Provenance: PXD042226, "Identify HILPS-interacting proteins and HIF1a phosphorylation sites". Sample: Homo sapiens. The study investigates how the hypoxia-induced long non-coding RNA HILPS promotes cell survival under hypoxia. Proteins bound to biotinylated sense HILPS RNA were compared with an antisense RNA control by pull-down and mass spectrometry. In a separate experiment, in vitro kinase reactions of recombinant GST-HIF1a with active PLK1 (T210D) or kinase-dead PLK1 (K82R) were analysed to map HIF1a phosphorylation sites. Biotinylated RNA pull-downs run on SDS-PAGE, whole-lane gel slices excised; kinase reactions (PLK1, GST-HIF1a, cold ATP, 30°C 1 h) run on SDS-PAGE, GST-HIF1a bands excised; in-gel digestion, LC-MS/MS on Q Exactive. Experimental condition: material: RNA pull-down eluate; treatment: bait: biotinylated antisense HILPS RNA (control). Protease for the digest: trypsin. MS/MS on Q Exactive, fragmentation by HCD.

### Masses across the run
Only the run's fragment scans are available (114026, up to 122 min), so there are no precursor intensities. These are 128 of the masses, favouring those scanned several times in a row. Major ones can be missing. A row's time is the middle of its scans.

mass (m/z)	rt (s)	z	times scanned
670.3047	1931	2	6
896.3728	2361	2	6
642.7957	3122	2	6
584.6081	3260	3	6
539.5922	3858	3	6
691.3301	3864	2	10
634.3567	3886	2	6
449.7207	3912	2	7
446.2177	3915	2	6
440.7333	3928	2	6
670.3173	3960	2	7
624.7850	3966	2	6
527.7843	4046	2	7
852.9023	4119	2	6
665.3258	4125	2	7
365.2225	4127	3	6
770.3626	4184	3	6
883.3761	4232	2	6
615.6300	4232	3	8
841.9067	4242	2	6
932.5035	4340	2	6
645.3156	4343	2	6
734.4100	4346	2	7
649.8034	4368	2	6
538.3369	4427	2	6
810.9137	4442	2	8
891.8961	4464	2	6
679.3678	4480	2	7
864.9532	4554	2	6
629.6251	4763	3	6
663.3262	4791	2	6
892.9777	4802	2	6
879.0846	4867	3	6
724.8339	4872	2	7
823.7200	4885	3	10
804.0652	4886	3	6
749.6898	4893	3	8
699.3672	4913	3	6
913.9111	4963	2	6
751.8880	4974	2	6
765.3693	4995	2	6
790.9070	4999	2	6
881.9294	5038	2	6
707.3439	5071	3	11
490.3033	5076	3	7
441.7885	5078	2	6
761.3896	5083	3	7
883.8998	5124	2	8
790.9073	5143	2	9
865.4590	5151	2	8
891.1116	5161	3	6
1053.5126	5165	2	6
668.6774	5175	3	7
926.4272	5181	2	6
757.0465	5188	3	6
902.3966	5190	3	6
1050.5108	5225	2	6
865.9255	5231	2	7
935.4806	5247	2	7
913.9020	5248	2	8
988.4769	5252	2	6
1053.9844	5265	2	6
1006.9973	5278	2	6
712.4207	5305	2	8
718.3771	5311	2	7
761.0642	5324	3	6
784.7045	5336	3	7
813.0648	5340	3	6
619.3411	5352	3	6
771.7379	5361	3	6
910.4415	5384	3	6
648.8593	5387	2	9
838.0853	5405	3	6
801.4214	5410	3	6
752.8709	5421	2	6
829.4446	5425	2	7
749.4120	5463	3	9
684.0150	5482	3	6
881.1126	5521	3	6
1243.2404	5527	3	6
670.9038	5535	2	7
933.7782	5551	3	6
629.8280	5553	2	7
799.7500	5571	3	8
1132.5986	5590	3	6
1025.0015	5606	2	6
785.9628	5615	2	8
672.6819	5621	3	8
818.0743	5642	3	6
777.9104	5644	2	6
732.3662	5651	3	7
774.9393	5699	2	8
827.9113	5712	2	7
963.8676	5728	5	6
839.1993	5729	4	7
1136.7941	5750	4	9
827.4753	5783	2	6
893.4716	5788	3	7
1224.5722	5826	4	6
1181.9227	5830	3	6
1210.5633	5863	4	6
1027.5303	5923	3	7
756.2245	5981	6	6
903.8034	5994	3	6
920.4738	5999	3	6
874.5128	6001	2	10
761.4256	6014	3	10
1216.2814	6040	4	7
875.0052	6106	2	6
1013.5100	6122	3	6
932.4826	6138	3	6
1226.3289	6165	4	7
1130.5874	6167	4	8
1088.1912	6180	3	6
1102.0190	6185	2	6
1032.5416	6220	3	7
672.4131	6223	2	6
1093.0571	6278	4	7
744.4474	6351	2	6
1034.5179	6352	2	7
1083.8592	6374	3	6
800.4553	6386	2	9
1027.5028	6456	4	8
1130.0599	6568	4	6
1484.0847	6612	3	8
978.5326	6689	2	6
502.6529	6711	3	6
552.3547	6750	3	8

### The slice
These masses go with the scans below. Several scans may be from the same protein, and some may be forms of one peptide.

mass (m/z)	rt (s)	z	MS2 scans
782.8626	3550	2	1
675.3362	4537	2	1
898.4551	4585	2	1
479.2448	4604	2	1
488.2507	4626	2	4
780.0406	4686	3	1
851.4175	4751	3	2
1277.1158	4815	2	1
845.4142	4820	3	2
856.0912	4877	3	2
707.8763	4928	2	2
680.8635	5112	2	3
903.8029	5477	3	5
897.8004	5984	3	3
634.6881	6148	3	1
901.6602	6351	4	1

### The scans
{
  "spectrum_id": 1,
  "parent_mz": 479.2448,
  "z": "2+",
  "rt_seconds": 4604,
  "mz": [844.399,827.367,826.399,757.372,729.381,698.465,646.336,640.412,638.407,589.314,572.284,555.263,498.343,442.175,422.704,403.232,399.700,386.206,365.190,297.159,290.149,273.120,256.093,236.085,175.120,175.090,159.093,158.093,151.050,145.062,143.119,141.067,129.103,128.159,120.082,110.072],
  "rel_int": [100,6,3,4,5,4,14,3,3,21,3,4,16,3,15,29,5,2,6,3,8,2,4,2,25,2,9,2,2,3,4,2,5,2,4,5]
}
Peak annotations: y1 175.120, y2 290.149, y3 403.232, y4 589.314, y5 646.336, y6 729.381, y6^2 365.190, y7 844.399, y7^2 422.704, b5 555.263, y1-NH3 158.093, y2-NH3 273.120, y3-NH3 386.206, y4-NH3 572.284, y7-H2O 826.399, y7-NH3 827.367, T[Dehydrated]G internal 141.067, DT[Dehydrated]G internal 256.093, DT[Dehydrated]GW internal 442.175, immonium W 159.093
Suggested sequence: IDT[Dehydrated]GWLDR, fairly confident

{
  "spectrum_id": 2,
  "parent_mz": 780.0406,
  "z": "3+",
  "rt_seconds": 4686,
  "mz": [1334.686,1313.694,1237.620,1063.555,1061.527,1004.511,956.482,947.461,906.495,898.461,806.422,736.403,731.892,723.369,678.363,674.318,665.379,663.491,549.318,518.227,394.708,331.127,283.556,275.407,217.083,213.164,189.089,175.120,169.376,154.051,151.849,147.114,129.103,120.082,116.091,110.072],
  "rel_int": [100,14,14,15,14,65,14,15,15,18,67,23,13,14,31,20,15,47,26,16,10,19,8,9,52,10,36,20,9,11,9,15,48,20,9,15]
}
Peak annotations: y1 175.120, y4 549.318, y5 678.363, y6 806.422, y9 1063.555, y11 1237.620, y12 1334.686, y13^2 731.892, y16^2 898.461, y18^2 1004.511, y19^2 1061.527, b2 217.083, b3 331.127, y6-H2O^2 394.708, y13-NH3^2 723.369, y17-NH3^2 947.461, a2 189.089, PDEGFK internal 674.318, immonium F 120.082
Suggested sequence: SENPDEGFKPSSGTVQELNFR, confident

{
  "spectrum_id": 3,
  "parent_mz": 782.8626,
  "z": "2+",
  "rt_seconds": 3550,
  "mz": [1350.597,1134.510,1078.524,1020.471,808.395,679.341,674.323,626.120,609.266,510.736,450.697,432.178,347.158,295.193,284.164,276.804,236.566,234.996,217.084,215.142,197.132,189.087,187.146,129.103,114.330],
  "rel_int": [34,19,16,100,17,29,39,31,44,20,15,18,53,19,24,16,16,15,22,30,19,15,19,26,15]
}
Peak annotations: y4 347.158, y7 679.341, y8 808.395, y10 1020.471, y10^2 510.736, y11 1134.510, y13 1350.597, b2 215.142, b2-H2O 197.132, b3-H2O 284.164, a2 187.146, TS internal 189.087, SE internal 217.084, TSEN internal 432.178, PDEGFK internal 674.323
Suggested sequence: ITSENPDEGFKPSSG, fairly confident

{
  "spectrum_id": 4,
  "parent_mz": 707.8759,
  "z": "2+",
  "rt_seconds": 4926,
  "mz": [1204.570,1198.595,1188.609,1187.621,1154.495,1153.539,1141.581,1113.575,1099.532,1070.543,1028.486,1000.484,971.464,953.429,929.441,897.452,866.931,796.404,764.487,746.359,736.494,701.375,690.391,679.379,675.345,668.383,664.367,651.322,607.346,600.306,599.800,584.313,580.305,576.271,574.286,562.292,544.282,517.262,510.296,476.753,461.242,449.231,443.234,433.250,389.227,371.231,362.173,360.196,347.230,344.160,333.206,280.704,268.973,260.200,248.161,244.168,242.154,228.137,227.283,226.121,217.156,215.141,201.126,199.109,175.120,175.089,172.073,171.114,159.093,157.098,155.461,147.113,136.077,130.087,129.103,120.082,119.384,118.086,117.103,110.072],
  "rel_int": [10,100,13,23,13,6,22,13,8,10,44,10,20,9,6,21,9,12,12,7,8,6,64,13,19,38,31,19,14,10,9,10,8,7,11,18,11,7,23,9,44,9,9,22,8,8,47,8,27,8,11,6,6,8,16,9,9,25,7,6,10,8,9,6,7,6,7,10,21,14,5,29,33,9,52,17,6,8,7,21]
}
Peak annotations: y1 118.086, y2 217.156, y11 1187.621, b2 228.137, b5 584.313, b7 796.404, b8 897.452, b8^2 449.231, b9 1028.486, b10 1141.581, b11 1198.595, b11^2 599.800, y10-NH3 1099.532, b10-H2O^2 562.292, a10 1113.575, b11^2 isotope 600.306
Suggested sequence: VQAERPDTMLGVV, confident

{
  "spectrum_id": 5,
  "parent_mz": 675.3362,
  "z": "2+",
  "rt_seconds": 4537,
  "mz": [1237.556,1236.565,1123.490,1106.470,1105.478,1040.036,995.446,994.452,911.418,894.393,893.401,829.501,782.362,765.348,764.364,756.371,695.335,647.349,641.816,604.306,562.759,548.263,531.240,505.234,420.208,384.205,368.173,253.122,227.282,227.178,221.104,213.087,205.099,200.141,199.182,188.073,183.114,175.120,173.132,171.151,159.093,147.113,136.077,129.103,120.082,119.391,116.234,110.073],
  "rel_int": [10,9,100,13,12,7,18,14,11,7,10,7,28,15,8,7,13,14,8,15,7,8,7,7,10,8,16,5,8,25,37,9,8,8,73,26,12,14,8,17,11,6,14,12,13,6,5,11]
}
Peak annotations: y1 175.120, y3 420.208, y4 548.263, y5 695.335, y6 782.362, y7 911.418, y8 994.452, y9 1123.490, y10 1236.565, b2 227.178, y4-NH3 531.240, y6-H2O 764.364, y6-NH3 765.348, y7-H2O 893.401, y7-NH3 894.393, y9-H2O 1105.478, y9-NH3 1106.470, a2 199.182, ET[Dehydrated] internal 213.087, immonium F 120.082
Suggested sequence: LLET[Dehydrated]ESFQMNR, leaning; LLETE[Dehydrated]SFQMNR, doubtful

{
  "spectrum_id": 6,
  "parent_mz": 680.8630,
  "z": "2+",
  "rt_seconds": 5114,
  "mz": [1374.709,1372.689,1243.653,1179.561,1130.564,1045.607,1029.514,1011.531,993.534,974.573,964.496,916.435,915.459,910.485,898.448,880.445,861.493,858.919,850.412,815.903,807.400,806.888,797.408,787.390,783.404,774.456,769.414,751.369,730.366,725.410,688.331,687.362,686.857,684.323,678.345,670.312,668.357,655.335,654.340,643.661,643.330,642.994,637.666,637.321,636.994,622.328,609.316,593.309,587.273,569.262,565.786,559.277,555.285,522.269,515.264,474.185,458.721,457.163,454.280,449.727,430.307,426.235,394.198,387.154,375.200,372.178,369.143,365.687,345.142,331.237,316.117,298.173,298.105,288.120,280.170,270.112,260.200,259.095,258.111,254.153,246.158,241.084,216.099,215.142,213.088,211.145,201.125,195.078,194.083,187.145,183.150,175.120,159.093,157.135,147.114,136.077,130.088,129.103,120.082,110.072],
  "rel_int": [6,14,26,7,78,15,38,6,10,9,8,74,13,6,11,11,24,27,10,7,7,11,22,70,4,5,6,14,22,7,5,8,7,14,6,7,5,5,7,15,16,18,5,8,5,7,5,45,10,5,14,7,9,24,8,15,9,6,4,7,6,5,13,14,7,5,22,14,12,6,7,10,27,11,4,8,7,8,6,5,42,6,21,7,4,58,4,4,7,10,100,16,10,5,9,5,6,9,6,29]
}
Peak annotations: y1 147.114, y2 260.200, y3 331.237, y4 430.307, y7 774.456, y8 861.493, y9 974.573, y10 1045.607, b2 316.117, b3 387.154, b5 587.273, y1-H2O 129.103, y1-NH3 130.088, b2-H2O 298.105, b3-H2O 369.143, b5-H2O 569.262, a2 288.120, a5 559.277
Suggested sequence: EE[Carbamidomethyl]AISNMVVALK, doubtful; E[Carbamidomethyl]EAISNMVVALK, doubtful

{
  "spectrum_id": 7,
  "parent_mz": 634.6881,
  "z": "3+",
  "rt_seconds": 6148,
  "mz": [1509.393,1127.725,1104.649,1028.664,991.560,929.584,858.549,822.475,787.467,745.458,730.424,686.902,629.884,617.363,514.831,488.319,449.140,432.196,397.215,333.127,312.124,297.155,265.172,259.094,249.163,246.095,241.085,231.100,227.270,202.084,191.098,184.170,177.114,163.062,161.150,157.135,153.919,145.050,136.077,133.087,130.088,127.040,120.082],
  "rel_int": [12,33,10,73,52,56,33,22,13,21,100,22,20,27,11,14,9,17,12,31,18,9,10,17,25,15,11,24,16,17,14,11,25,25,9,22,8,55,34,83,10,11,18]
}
Peak annotations: y4 488.319, y5 617.363, y6 745.458, y7 858.549, y8 929.584, y9 1028.664, y9^2 514.831, y10 1127.725, y11^2 629.884, y12^2 686.902, y13^2 730.424, y15^2 822.475, b2 259.094, b2-H2O 241.085, b3-H2O 312.124, a2 231.100, SN internal 202.084, SNM internal 333.127, SNMV internal 432.196
Suggested sequence: EEAISNMVVALKELSIR, confident

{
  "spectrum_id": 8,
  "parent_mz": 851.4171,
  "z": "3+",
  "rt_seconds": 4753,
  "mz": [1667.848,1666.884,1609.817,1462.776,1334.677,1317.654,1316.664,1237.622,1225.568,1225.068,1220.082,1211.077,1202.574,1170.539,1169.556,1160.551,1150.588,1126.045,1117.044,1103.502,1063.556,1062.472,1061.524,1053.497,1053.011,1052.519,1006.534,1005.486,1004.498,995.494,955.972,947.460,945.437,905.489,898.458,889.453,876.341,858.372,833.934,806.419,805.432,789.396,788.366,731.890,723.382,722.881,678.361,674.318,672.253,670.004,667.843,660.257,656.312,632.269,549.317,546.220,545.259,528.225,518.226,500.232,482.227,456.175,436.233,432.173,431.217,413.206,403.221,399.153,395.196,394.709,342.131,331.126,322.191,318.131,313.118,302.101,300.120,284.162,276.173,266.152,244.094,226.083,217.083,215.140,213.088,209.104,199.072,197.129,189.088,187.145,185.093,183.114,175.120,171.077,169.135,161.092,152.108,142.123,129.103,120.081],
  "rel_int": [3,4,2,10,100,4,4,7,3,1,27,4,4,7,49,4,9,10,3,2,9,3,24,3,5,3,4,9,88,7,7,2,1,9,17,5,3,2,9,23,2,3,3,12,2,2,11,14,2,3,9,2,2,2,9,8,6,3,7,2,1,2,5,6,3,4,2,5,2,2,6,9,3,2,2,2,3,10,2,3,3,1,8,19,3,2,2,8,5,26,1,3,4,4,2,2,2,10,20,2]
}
Against scan 2, the neutral mass is about 214.13 Da heavier. The peaks in common include that scan's y6, y9, y11, y12, y13^2, y16^2, y18^2 and y19^2. Shifted by that mass: that scan's b2 to 431.217 (b4 here), b3 to 545.259 (b5 here).
Peak annotations: y1 175.120, y2 322.191, y3 436.233, y4 549.317, y5 678.361, y6 806.419, y7 905.489, y8 1006.534, y9 1063.556, y10 1150.588, y11 1237.622, y12 1334.677, y12^2 667.843, y13 1462.776, y13^2 731.890, y14^2 805.432, y15^2 833.934, y16^2 898.458, y17^2 955.972, y18^2 1004.498, y19^2 1061.524, y20^2 1126.045, y21^2 1169.556, y22^2 1220.082, b2 215.140, b4 431.217, b5 545.259, y6-NH3 789.396, y6-H2O^2 394.709, y6-NH3^2 395.196, y12-H2O 1316.664, y12-NH3 1317.654, y13-H2O^2 722.881, y13-NH3^2 723.382, y16-H2O^2 889.453, y17-NH3^2 947.460, y18-H2O^2 995.494, y19-H2O^2 1052.519, y19-NH3^2 1053.011, y20-H2O^2 1117.044, y21-H2O^2 1160.551, y22-H2O^2 1211.077, b2-H2O 197.129, b3-H2O 284.162, b4-H2O 413.206, a2 187.145, a4 403.221, TS-CO internal 161.092, TS-H2O internal 171.077, PS internal 185.093, TS internal 189.088, SE-H2O internal 199.072, PD internal 213.088, SE internal 217.083, EN-H2O internal 226.083, EN internal 244.094, FK internal 276.173, TSE-H2O internal 300.120, DEG internal 302.101, SEN-H2O internal 313.118, TSE internal 318.131, SEN internal 331.126, PDE internal 342.131, PDEG internal 399.153, TSEN internal 432.173, ENPD internal 456.175, PDEGF internal 546.220, PDEGFK internal 674.318, immonium F 120.081
Suggested sequence: ITSENPDEGFKPSSGTVQELNFR, confident

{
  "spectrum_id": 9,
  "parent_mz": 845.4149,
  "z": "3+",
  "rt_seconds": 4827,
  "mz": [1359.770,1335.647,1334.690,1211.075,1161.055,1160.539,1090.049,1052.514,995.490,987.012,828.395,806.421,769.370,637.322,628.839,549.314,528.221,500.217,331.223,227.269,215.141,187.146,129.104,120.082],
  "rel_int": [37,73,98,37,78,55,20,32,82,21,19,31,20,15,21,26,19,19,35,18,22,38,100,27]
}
Peak annotations: y4 549.314, y6 806.421, y12 1334.690, y18^2 995.490, y19^2 1052.514, y21^2 1160.539, y22^2 1211.075, b2 215.141, a2 187.146, immonium F 120.082
Suggested sequence: ITSENPD[Dehydrated]EGFKPSSGTVQELNFR, doubtful; ITSENPDE[Dehydrated]GFKPSSGTVQELNFR, doubtful

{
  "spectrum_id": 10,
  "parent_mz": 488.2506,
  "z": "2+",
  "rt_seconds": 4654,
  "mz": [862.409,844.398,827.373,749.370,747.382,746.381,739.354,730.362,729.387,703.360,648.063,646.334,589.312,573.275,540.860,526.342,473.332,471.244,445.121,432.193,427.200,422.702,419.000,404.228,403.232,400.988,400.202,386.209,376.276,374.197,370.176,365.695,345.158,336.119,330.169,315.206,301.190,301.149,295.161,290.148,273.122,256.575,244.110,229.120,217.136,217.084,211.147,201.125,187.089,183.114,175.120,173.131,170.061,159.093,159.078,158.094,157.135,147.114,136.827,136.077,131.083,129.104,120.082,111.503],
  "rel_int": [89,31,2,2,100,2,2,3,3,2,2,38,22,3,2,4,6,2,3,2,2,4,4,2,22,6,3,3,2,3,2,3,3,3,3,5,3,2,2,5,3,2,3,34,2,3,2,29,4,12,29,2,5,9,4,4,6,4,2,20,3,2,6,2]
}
Compared with scan 1, the neutral mass is about 18.01 Da heavier. Recurring here: that scan's y1, y2, y3, y4 and y5. Moved by the same mass, divided by the ion's charge: scan 1's b5 to 573.275, y6 to 747.382, y6^2 to 374.197, y7 to 862.409.
Peak annotations: y1 175.120, y2 290.148, y3 403.232, y4 589.312, y4^2 295.161, y5 646.334, y6 747.382, y6^2 374.197, y7 862.409, b2 229.120, b3 330.169, b5 573.275, y1-NH3 158.094, y2-NH3 273.122, y3-NH3 386.209, y6-NH3 730.362, y7-H2O 844.398, y7-H2O^2 422.702, a2 201.125, TG-CO internal 131.083, TG internal 159.078, DT internal 217.084, GW internal 244.110, TGW internal 345.158, immonium W 159.093
Suggested sequence: IDTGWLDR, confident

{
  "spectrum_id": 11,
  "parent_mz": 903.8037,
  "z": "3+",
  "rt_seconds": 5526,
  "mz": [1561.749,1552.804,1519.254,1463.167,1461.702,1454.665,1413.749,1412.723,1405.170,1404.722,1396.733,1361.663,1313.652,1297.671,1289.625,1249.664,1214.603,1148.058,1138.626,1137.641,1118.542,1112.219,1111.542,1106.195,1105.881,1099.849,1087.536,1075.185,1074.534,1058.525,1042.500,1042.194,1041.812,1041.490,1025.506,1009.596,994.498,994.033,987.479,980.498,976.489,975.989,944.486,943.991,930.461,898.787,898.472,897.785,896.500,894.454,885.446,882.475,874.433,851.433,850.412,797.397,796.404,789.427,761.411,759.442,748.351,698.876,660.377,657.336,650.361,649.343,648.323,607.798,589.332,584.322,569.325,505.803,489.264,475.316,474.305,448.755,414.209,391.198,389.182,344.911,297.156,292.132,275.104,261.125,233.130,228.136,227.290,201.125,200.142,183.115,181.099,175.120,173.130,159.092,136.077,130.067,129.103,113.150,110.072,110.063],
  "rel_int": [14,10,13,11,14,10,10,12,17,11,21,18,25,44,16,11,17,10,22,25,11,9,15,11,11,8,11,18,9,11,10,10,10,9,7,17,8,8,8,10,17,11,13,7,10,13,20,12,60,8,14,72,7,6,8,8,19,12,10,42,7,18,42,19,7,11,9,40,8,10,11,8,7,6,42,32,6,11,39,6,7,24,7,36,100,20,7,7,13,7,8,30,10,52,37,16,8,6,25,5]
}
Compared with scan 4, this peptide measures about 1294.65 Da heavier. Shared peaks include scan 4's b2, b5 and b7.
Peak annotations: y1 175.120, y4 474.305, y5 589.332, y6 660.377, y7 759.442, y8 896.500, y8^2 448.755, y9 1009.596, y11 1137.641, y11^2 569.325, y12 1297.671, y12^2 649.343, y13 1396.733, y13^2 698.876, y15 1552.804, b2 228.136, b5 584.322, b7 796.404, b11 1214.603, b11^2 607.798, b12 1313.652, b12^2 657.336, b13 1412.723, b18^2 975.989, b19^2 1025.506, b21^2 1118.542, y17-NH3^2 898.472, b12-CH4SO 1249.664, b12-H2O^2 648.323, a2 200.142, p-CH4SO^3 882.475, p-H2O^3 897.785, SL-CO internal 173.130, SL-H2O internal 183.115, SL internal 201.125, immonium H 110.072, b18^2 isotope 976.489
Suggested sequence: VQAERPDTM[Oxidation]LGVVC[Carbamidomethyl]GALHVADVSLR, confident

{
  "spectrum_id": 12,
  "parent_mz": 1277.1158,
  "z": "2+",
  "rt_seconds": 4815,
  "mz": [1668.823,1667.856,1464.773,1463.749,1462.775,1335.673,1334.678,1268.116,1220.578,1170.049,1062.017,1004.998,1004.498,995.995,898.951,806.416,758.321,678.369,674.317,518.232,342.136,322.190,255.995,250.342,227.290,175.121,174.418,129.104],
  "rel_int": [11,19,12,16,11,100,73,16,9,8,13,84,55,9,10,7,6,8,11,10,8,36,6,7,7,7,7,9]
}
Relative to scan 8, this peptide measures about 0.99 Da heavier. Recurring here: that scan's y1 and y2. Moved by the same mass, divided by the ion's charge: that scan's y12 to 1335.673, y13 to 1463.749, y16^2 to 898.951, y18^2 to 1004.998, y19^2 to 1062.017.
Peak annotations: y1 175.121, y2 322.190, y12 1335.673, y13 1463.749, y15 1667.856, y16^2 898.951, y18^2 1004.998, y19^2 1062.017, y21^2 1170.049, y22^2 1220.578, y18-H2O^2 995.995, p-H2O^2 1268.116, PDE internal 342.136, PDEGFK internal 674.317
Suggested sequence: ITSENPDEGFKPSSGTVQELN[Deamidated]FR, leaning; ITSENPDEGFKPSSGTVQ[Deamidated]ELNFR, doubtful

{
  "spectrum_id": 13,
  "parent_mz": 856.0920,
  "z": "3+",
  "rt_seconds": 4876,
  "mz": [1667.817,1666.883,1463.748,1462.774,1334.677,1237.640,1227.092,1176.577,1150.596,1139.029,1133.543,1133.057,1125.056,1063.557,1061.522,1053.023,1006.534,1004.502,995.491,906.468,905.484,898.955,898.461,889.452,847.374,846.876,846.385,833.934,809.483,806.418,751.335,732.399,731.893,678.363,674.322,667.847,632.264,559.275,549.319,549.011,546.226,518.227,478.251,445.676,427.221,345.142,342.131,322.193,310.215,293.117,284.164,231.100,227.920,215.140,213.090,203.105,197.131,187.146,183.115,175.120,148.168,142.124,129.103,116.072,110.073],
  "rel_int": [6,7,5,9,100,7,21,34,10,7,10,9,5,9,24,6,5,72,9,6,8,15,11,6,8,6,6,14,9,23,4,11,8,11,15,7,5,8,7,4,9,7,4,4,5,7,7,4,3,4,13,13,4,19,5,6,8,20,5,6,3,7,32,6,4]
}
Relative to scan 8, the neutral mass is about 14.02 Da heavier. Shared peaks include that scan's y12, y12^2, y13, y13^2, y15^2, y16^2, y18^2 and y19^2. Shifted by that mass, divided by the ion's charge: that scan's b5 to 559.275, y20^2 to 1133.057, y21^2 to 1176.577, y22^2 to 1227.092.
Peak annotations: y1 175.120, y2 322.193, y4 549.319, y5 678.363, y6 806.418, y7 905.484, y8 1006.534, y9 1063.557, y10 1150.596, y11 1237.640, y12 1334.677, y12^2 667.847, y13 1462.774, y13^2 731.893, y15 1666.883, y15^2 833.934, y16^2 898.461, y18^2 1004.502, y19^2 1061.522, y20^2 1133.057, y21^2 1176.577, y22^2 1227.092, b2 215.140, b5 559.275, y10-NH3 1133.543, y16-H2O^2 889.452, y18-H2O^2 995.491, y19-NH3^2 1053.023, b2-H2O 197.131, b3-H2O 284.164, b4-H2O 427.221, a2 187.146, SE[Methyl]-CO internal 203.105, PD internal 213.090, SE[Methyl] internal 231.100, PDE internal 342.131, SE[Methyl]N internal 345.142, PDEGF internal 546.226, PDEGFK internal 674.322, y13^2 isotope 732.399, y16^2 isotope 898.955
Suggested sequence: ITSE[Methyl]NPDEGFKPSSGTVQELNFR, fairly confident

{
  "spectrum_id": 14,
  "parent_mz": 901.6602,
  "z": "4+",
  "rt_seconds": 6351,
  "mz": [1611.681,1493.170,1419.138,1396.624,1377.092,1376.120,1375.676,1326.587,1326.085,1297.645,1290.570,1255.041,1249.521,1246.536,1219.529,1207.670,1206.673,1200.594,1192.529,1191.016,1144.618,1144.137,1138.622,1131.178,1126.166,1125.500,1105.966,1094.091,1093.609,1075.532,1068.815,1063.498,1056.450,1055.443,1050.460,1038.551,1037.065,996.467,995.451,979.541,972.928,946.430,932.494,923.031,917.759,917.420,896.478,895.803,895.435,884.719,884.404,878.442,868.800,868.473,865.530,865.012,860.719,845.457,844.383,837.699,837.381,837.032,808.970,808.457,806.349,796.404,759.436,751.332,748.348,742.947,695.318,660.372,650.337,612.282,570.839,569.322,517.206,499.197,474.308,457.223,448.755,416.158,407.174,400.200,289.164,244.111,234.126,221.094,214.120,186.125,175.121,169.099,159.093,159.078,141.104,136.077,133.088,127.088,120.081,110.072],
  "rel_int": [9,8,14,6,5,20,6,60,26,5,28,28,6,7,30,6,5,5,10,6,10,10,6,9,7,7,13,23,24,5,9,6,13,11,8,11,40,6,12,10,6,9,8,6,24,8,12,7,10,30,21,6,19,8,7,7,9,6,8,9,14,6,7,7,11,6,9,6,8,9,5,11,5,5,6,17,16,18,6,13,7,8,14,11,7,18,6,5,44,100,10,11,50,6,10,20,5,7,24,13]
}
Peak annotations: y1 175.121, y2 289.164, y6 748.348, y8 1055.443, y10 1249.521, y13 1611.681, y13^2 806.349, y16^2 972.928, y18^2 1105.966, y20^2 1191.016, y21^2 1219.529, y22^2 1255.041, y22^3 837.032, y23^2 1290.570, y23^3 860.719, y24^2 1326.085, y24^3 884.404, y25^3 917.420, y26^2 1419.138, y26^3 946.430, y27^3 995.451, y29^3 1068.815, b2 214.120, b3 400.200, b4 457.223, y22-NH3^2 1246.536, b14-H2O 1375.676, b17-NH3^2 895.435, a2 186.125, GY internal 221.094, WG internal 244.111, WGY internal 407.174, immonium H 110.072, immonium F 120.081, immonium Y 136.077, immonium W 159.093, y25^3 isotope 917.759, y8 isotope 1056.450, y24^2 isotope 1326.587
Suggested sequence: NVWGYFSVAAAGGLHEFADSQFGHC[Carbamidomethyl]FSWGENR, confident

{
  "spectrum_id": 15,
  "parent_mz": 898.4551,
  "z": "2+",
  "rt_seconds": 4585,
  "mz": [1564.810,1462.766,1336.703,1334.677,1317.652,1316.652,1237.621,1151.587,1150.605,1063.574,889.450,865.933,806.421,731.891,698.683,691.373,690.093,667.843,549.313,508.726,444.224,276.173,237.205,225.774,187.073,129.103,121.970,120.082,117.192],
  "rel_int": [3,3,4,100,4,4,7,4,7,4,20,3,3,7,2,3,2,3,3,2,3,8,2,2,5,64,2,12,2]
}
Relative to scan 2, the neutral mass is about 542.20 Da lighter. Recurring here: that scan's y4, y6, y9, y11, y12 and y13^2.
Peak annotations: y4 549.313, y6 806.421, y9 1063.574, y10 1150.605, y11 1237.621, y12 1334.677, y12^2 667.843, y13 1462.766, y13^2 731.891, b2 187.073, y12-H2O 1316.652, y12-NH3 1317.652, b4-H2O 444.224, p-H2O^2 889.450, FK internal 276.173, immonium F 120.082
Suggested sequence: EGFKPSSGTVQELNFR, confident

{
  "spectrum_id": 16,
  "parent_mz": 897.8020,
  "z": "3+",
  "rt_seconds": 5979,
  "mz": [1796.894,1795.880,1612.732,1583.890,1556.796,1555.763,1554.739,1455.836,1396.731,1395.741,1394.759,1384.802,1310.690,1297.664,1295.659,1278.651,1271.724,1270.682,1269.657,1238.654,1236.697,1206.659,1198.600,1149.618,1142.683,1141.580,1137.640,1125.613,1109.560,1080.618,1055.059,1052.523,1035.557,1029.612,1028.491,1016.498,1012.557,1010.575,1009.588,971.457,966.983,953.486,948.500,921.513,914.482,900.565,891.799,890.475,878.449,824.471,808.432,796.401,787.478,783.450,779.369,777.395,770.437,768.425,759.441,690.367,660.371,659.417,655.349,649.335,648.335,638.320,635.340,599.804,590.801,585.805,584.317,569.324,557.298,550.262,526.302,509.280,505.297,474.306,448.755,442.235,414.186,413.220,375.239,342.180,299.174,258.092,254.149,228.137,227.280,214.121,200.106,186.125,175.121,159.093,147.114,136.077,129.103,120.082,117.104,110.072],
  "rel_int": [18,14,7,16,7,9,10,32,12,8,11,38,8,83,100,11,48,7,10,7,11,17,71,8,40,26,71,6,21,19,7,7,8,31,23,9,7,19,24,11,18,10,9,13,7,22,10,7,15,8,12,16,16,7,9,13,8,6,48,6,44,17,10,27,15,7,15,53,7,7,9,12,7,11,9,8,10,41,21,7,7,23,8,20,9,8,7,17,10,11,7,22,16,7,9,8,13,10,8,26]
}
Relative to scan 11, this peptide measures about 18.01 Da lighter. The peaks in common include scan 11's y7, y8^2, y9, y11, y11^2, y12, y12^2 and y13. Shifted by that mass, divided by the ion's charge: scan 11's b12 to 1295.659, b12^2 to 648.335, b18^2 to 966.983, b19^2 to 1016.498, b21^2 to 1109.560.
Peak annotations: y1 175.121, y3 375.239, y4 474.306, y6 660.371, y7 759.441, y8^2 448.755, y9 1009.588, y9^2 505.297, y10 1080.618, y11 1137.640, y11^2 569.324, y12 1297.664, y12^2 649.335, y13 1396.731, y18^2 948.500, b2 228.137, b3 299.174, b5 584.317, b7 796.401, b12 1295.659, b12^2 648.335, b14 1554.739, b17 1795.880, b18^2 966.983, b19^2 1016.498, b21^2 1109.560, y13-NH3^2 690.367, y16-H2O^2 824.471, b7-NH3 779.369, p-H2O^3 891.799, QA internal 200.106, immonium H 110.072, b17 isotope 1796.894
Suggested sequence: VQAERPDT[Dehydrated]M[Oxidation]LGVVC[Carbamidomethyl]GALHVADVSLR, leaning

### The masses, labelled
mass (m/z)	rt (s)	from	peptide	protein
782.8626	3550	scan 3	ITSENPDEGFKPSSG	ACACA (or a close relative)
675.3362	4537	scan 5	LLET[Dehydrated]ESFQMNR (site uncertain)	ACACA
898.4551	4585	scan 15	EGFKPSSGTVQELNFR	ACACA (or a close relative)
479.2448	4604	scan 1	IDT[Dehydrated]GWLDR	ACACA
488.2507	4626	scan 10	IDTGWLDR	ACACA
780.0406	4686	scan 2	SENPDEGFKPSSGTVQELNFR	ACACA (or a close relative)
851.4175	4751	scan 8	ITSENPDEGFKPSSGTVQELNFR	ACACA (or a close relative)
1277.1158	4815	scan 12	ITSENPDEGFKPSSGTVQELN[Deamidated]FR (uncertain)	ACACA (or a close relative), if the peptide is right
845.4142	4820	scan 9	ITSENPD[Dehydrated]EGFKPSSGTVQELNFR (only a guess)	ACACA (or a close relative), if the peptide is right
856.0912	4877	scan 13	ITSE[Methyl]NPDEGFKPSSGTVQELNFR	ACACA (or a close relative)
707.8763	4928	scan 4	VQAERPDTMLGVV	ACACA
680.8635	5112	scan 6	EE[Carbamidomethyl]AISNMVVALK (only a guess)	ACACA (or a close relative), if the peptide is right
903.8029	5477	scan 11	VQAERPDTM[Oxidation]LGVVC[Carbamidomethyl]GALHVADVSLR	ACACA
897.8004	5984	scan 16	VQAERPDT[Dehydrated]M[Oxidation]LGVVC[Carbamidomethyl]GALHVADVSLR (uncertain)	ACACA, if the peptide is right
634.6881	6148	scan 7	EEAISNMVVALKELSIR	ACACA (or a close relative)
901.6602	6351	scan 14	NVWGYFSVAAAGGLHEFADSQFGHC[Carbamidomethyl]FSWGENR	ACACA

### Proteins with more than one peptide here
- Scans 1, 2, 3, 4, 5, 7, 8, 10, 11, 13, 14 and 15: 10 peptides of Acetyl-CoA carboxylase 1 (ACACA, Q13085). These scans cover residues 510-532, 536-584, 597-615 and 621-645 of its 2346 residues. 5 of the peptides could also come from a close relative. Scans 6, 9, 12 and 16 may belong here too.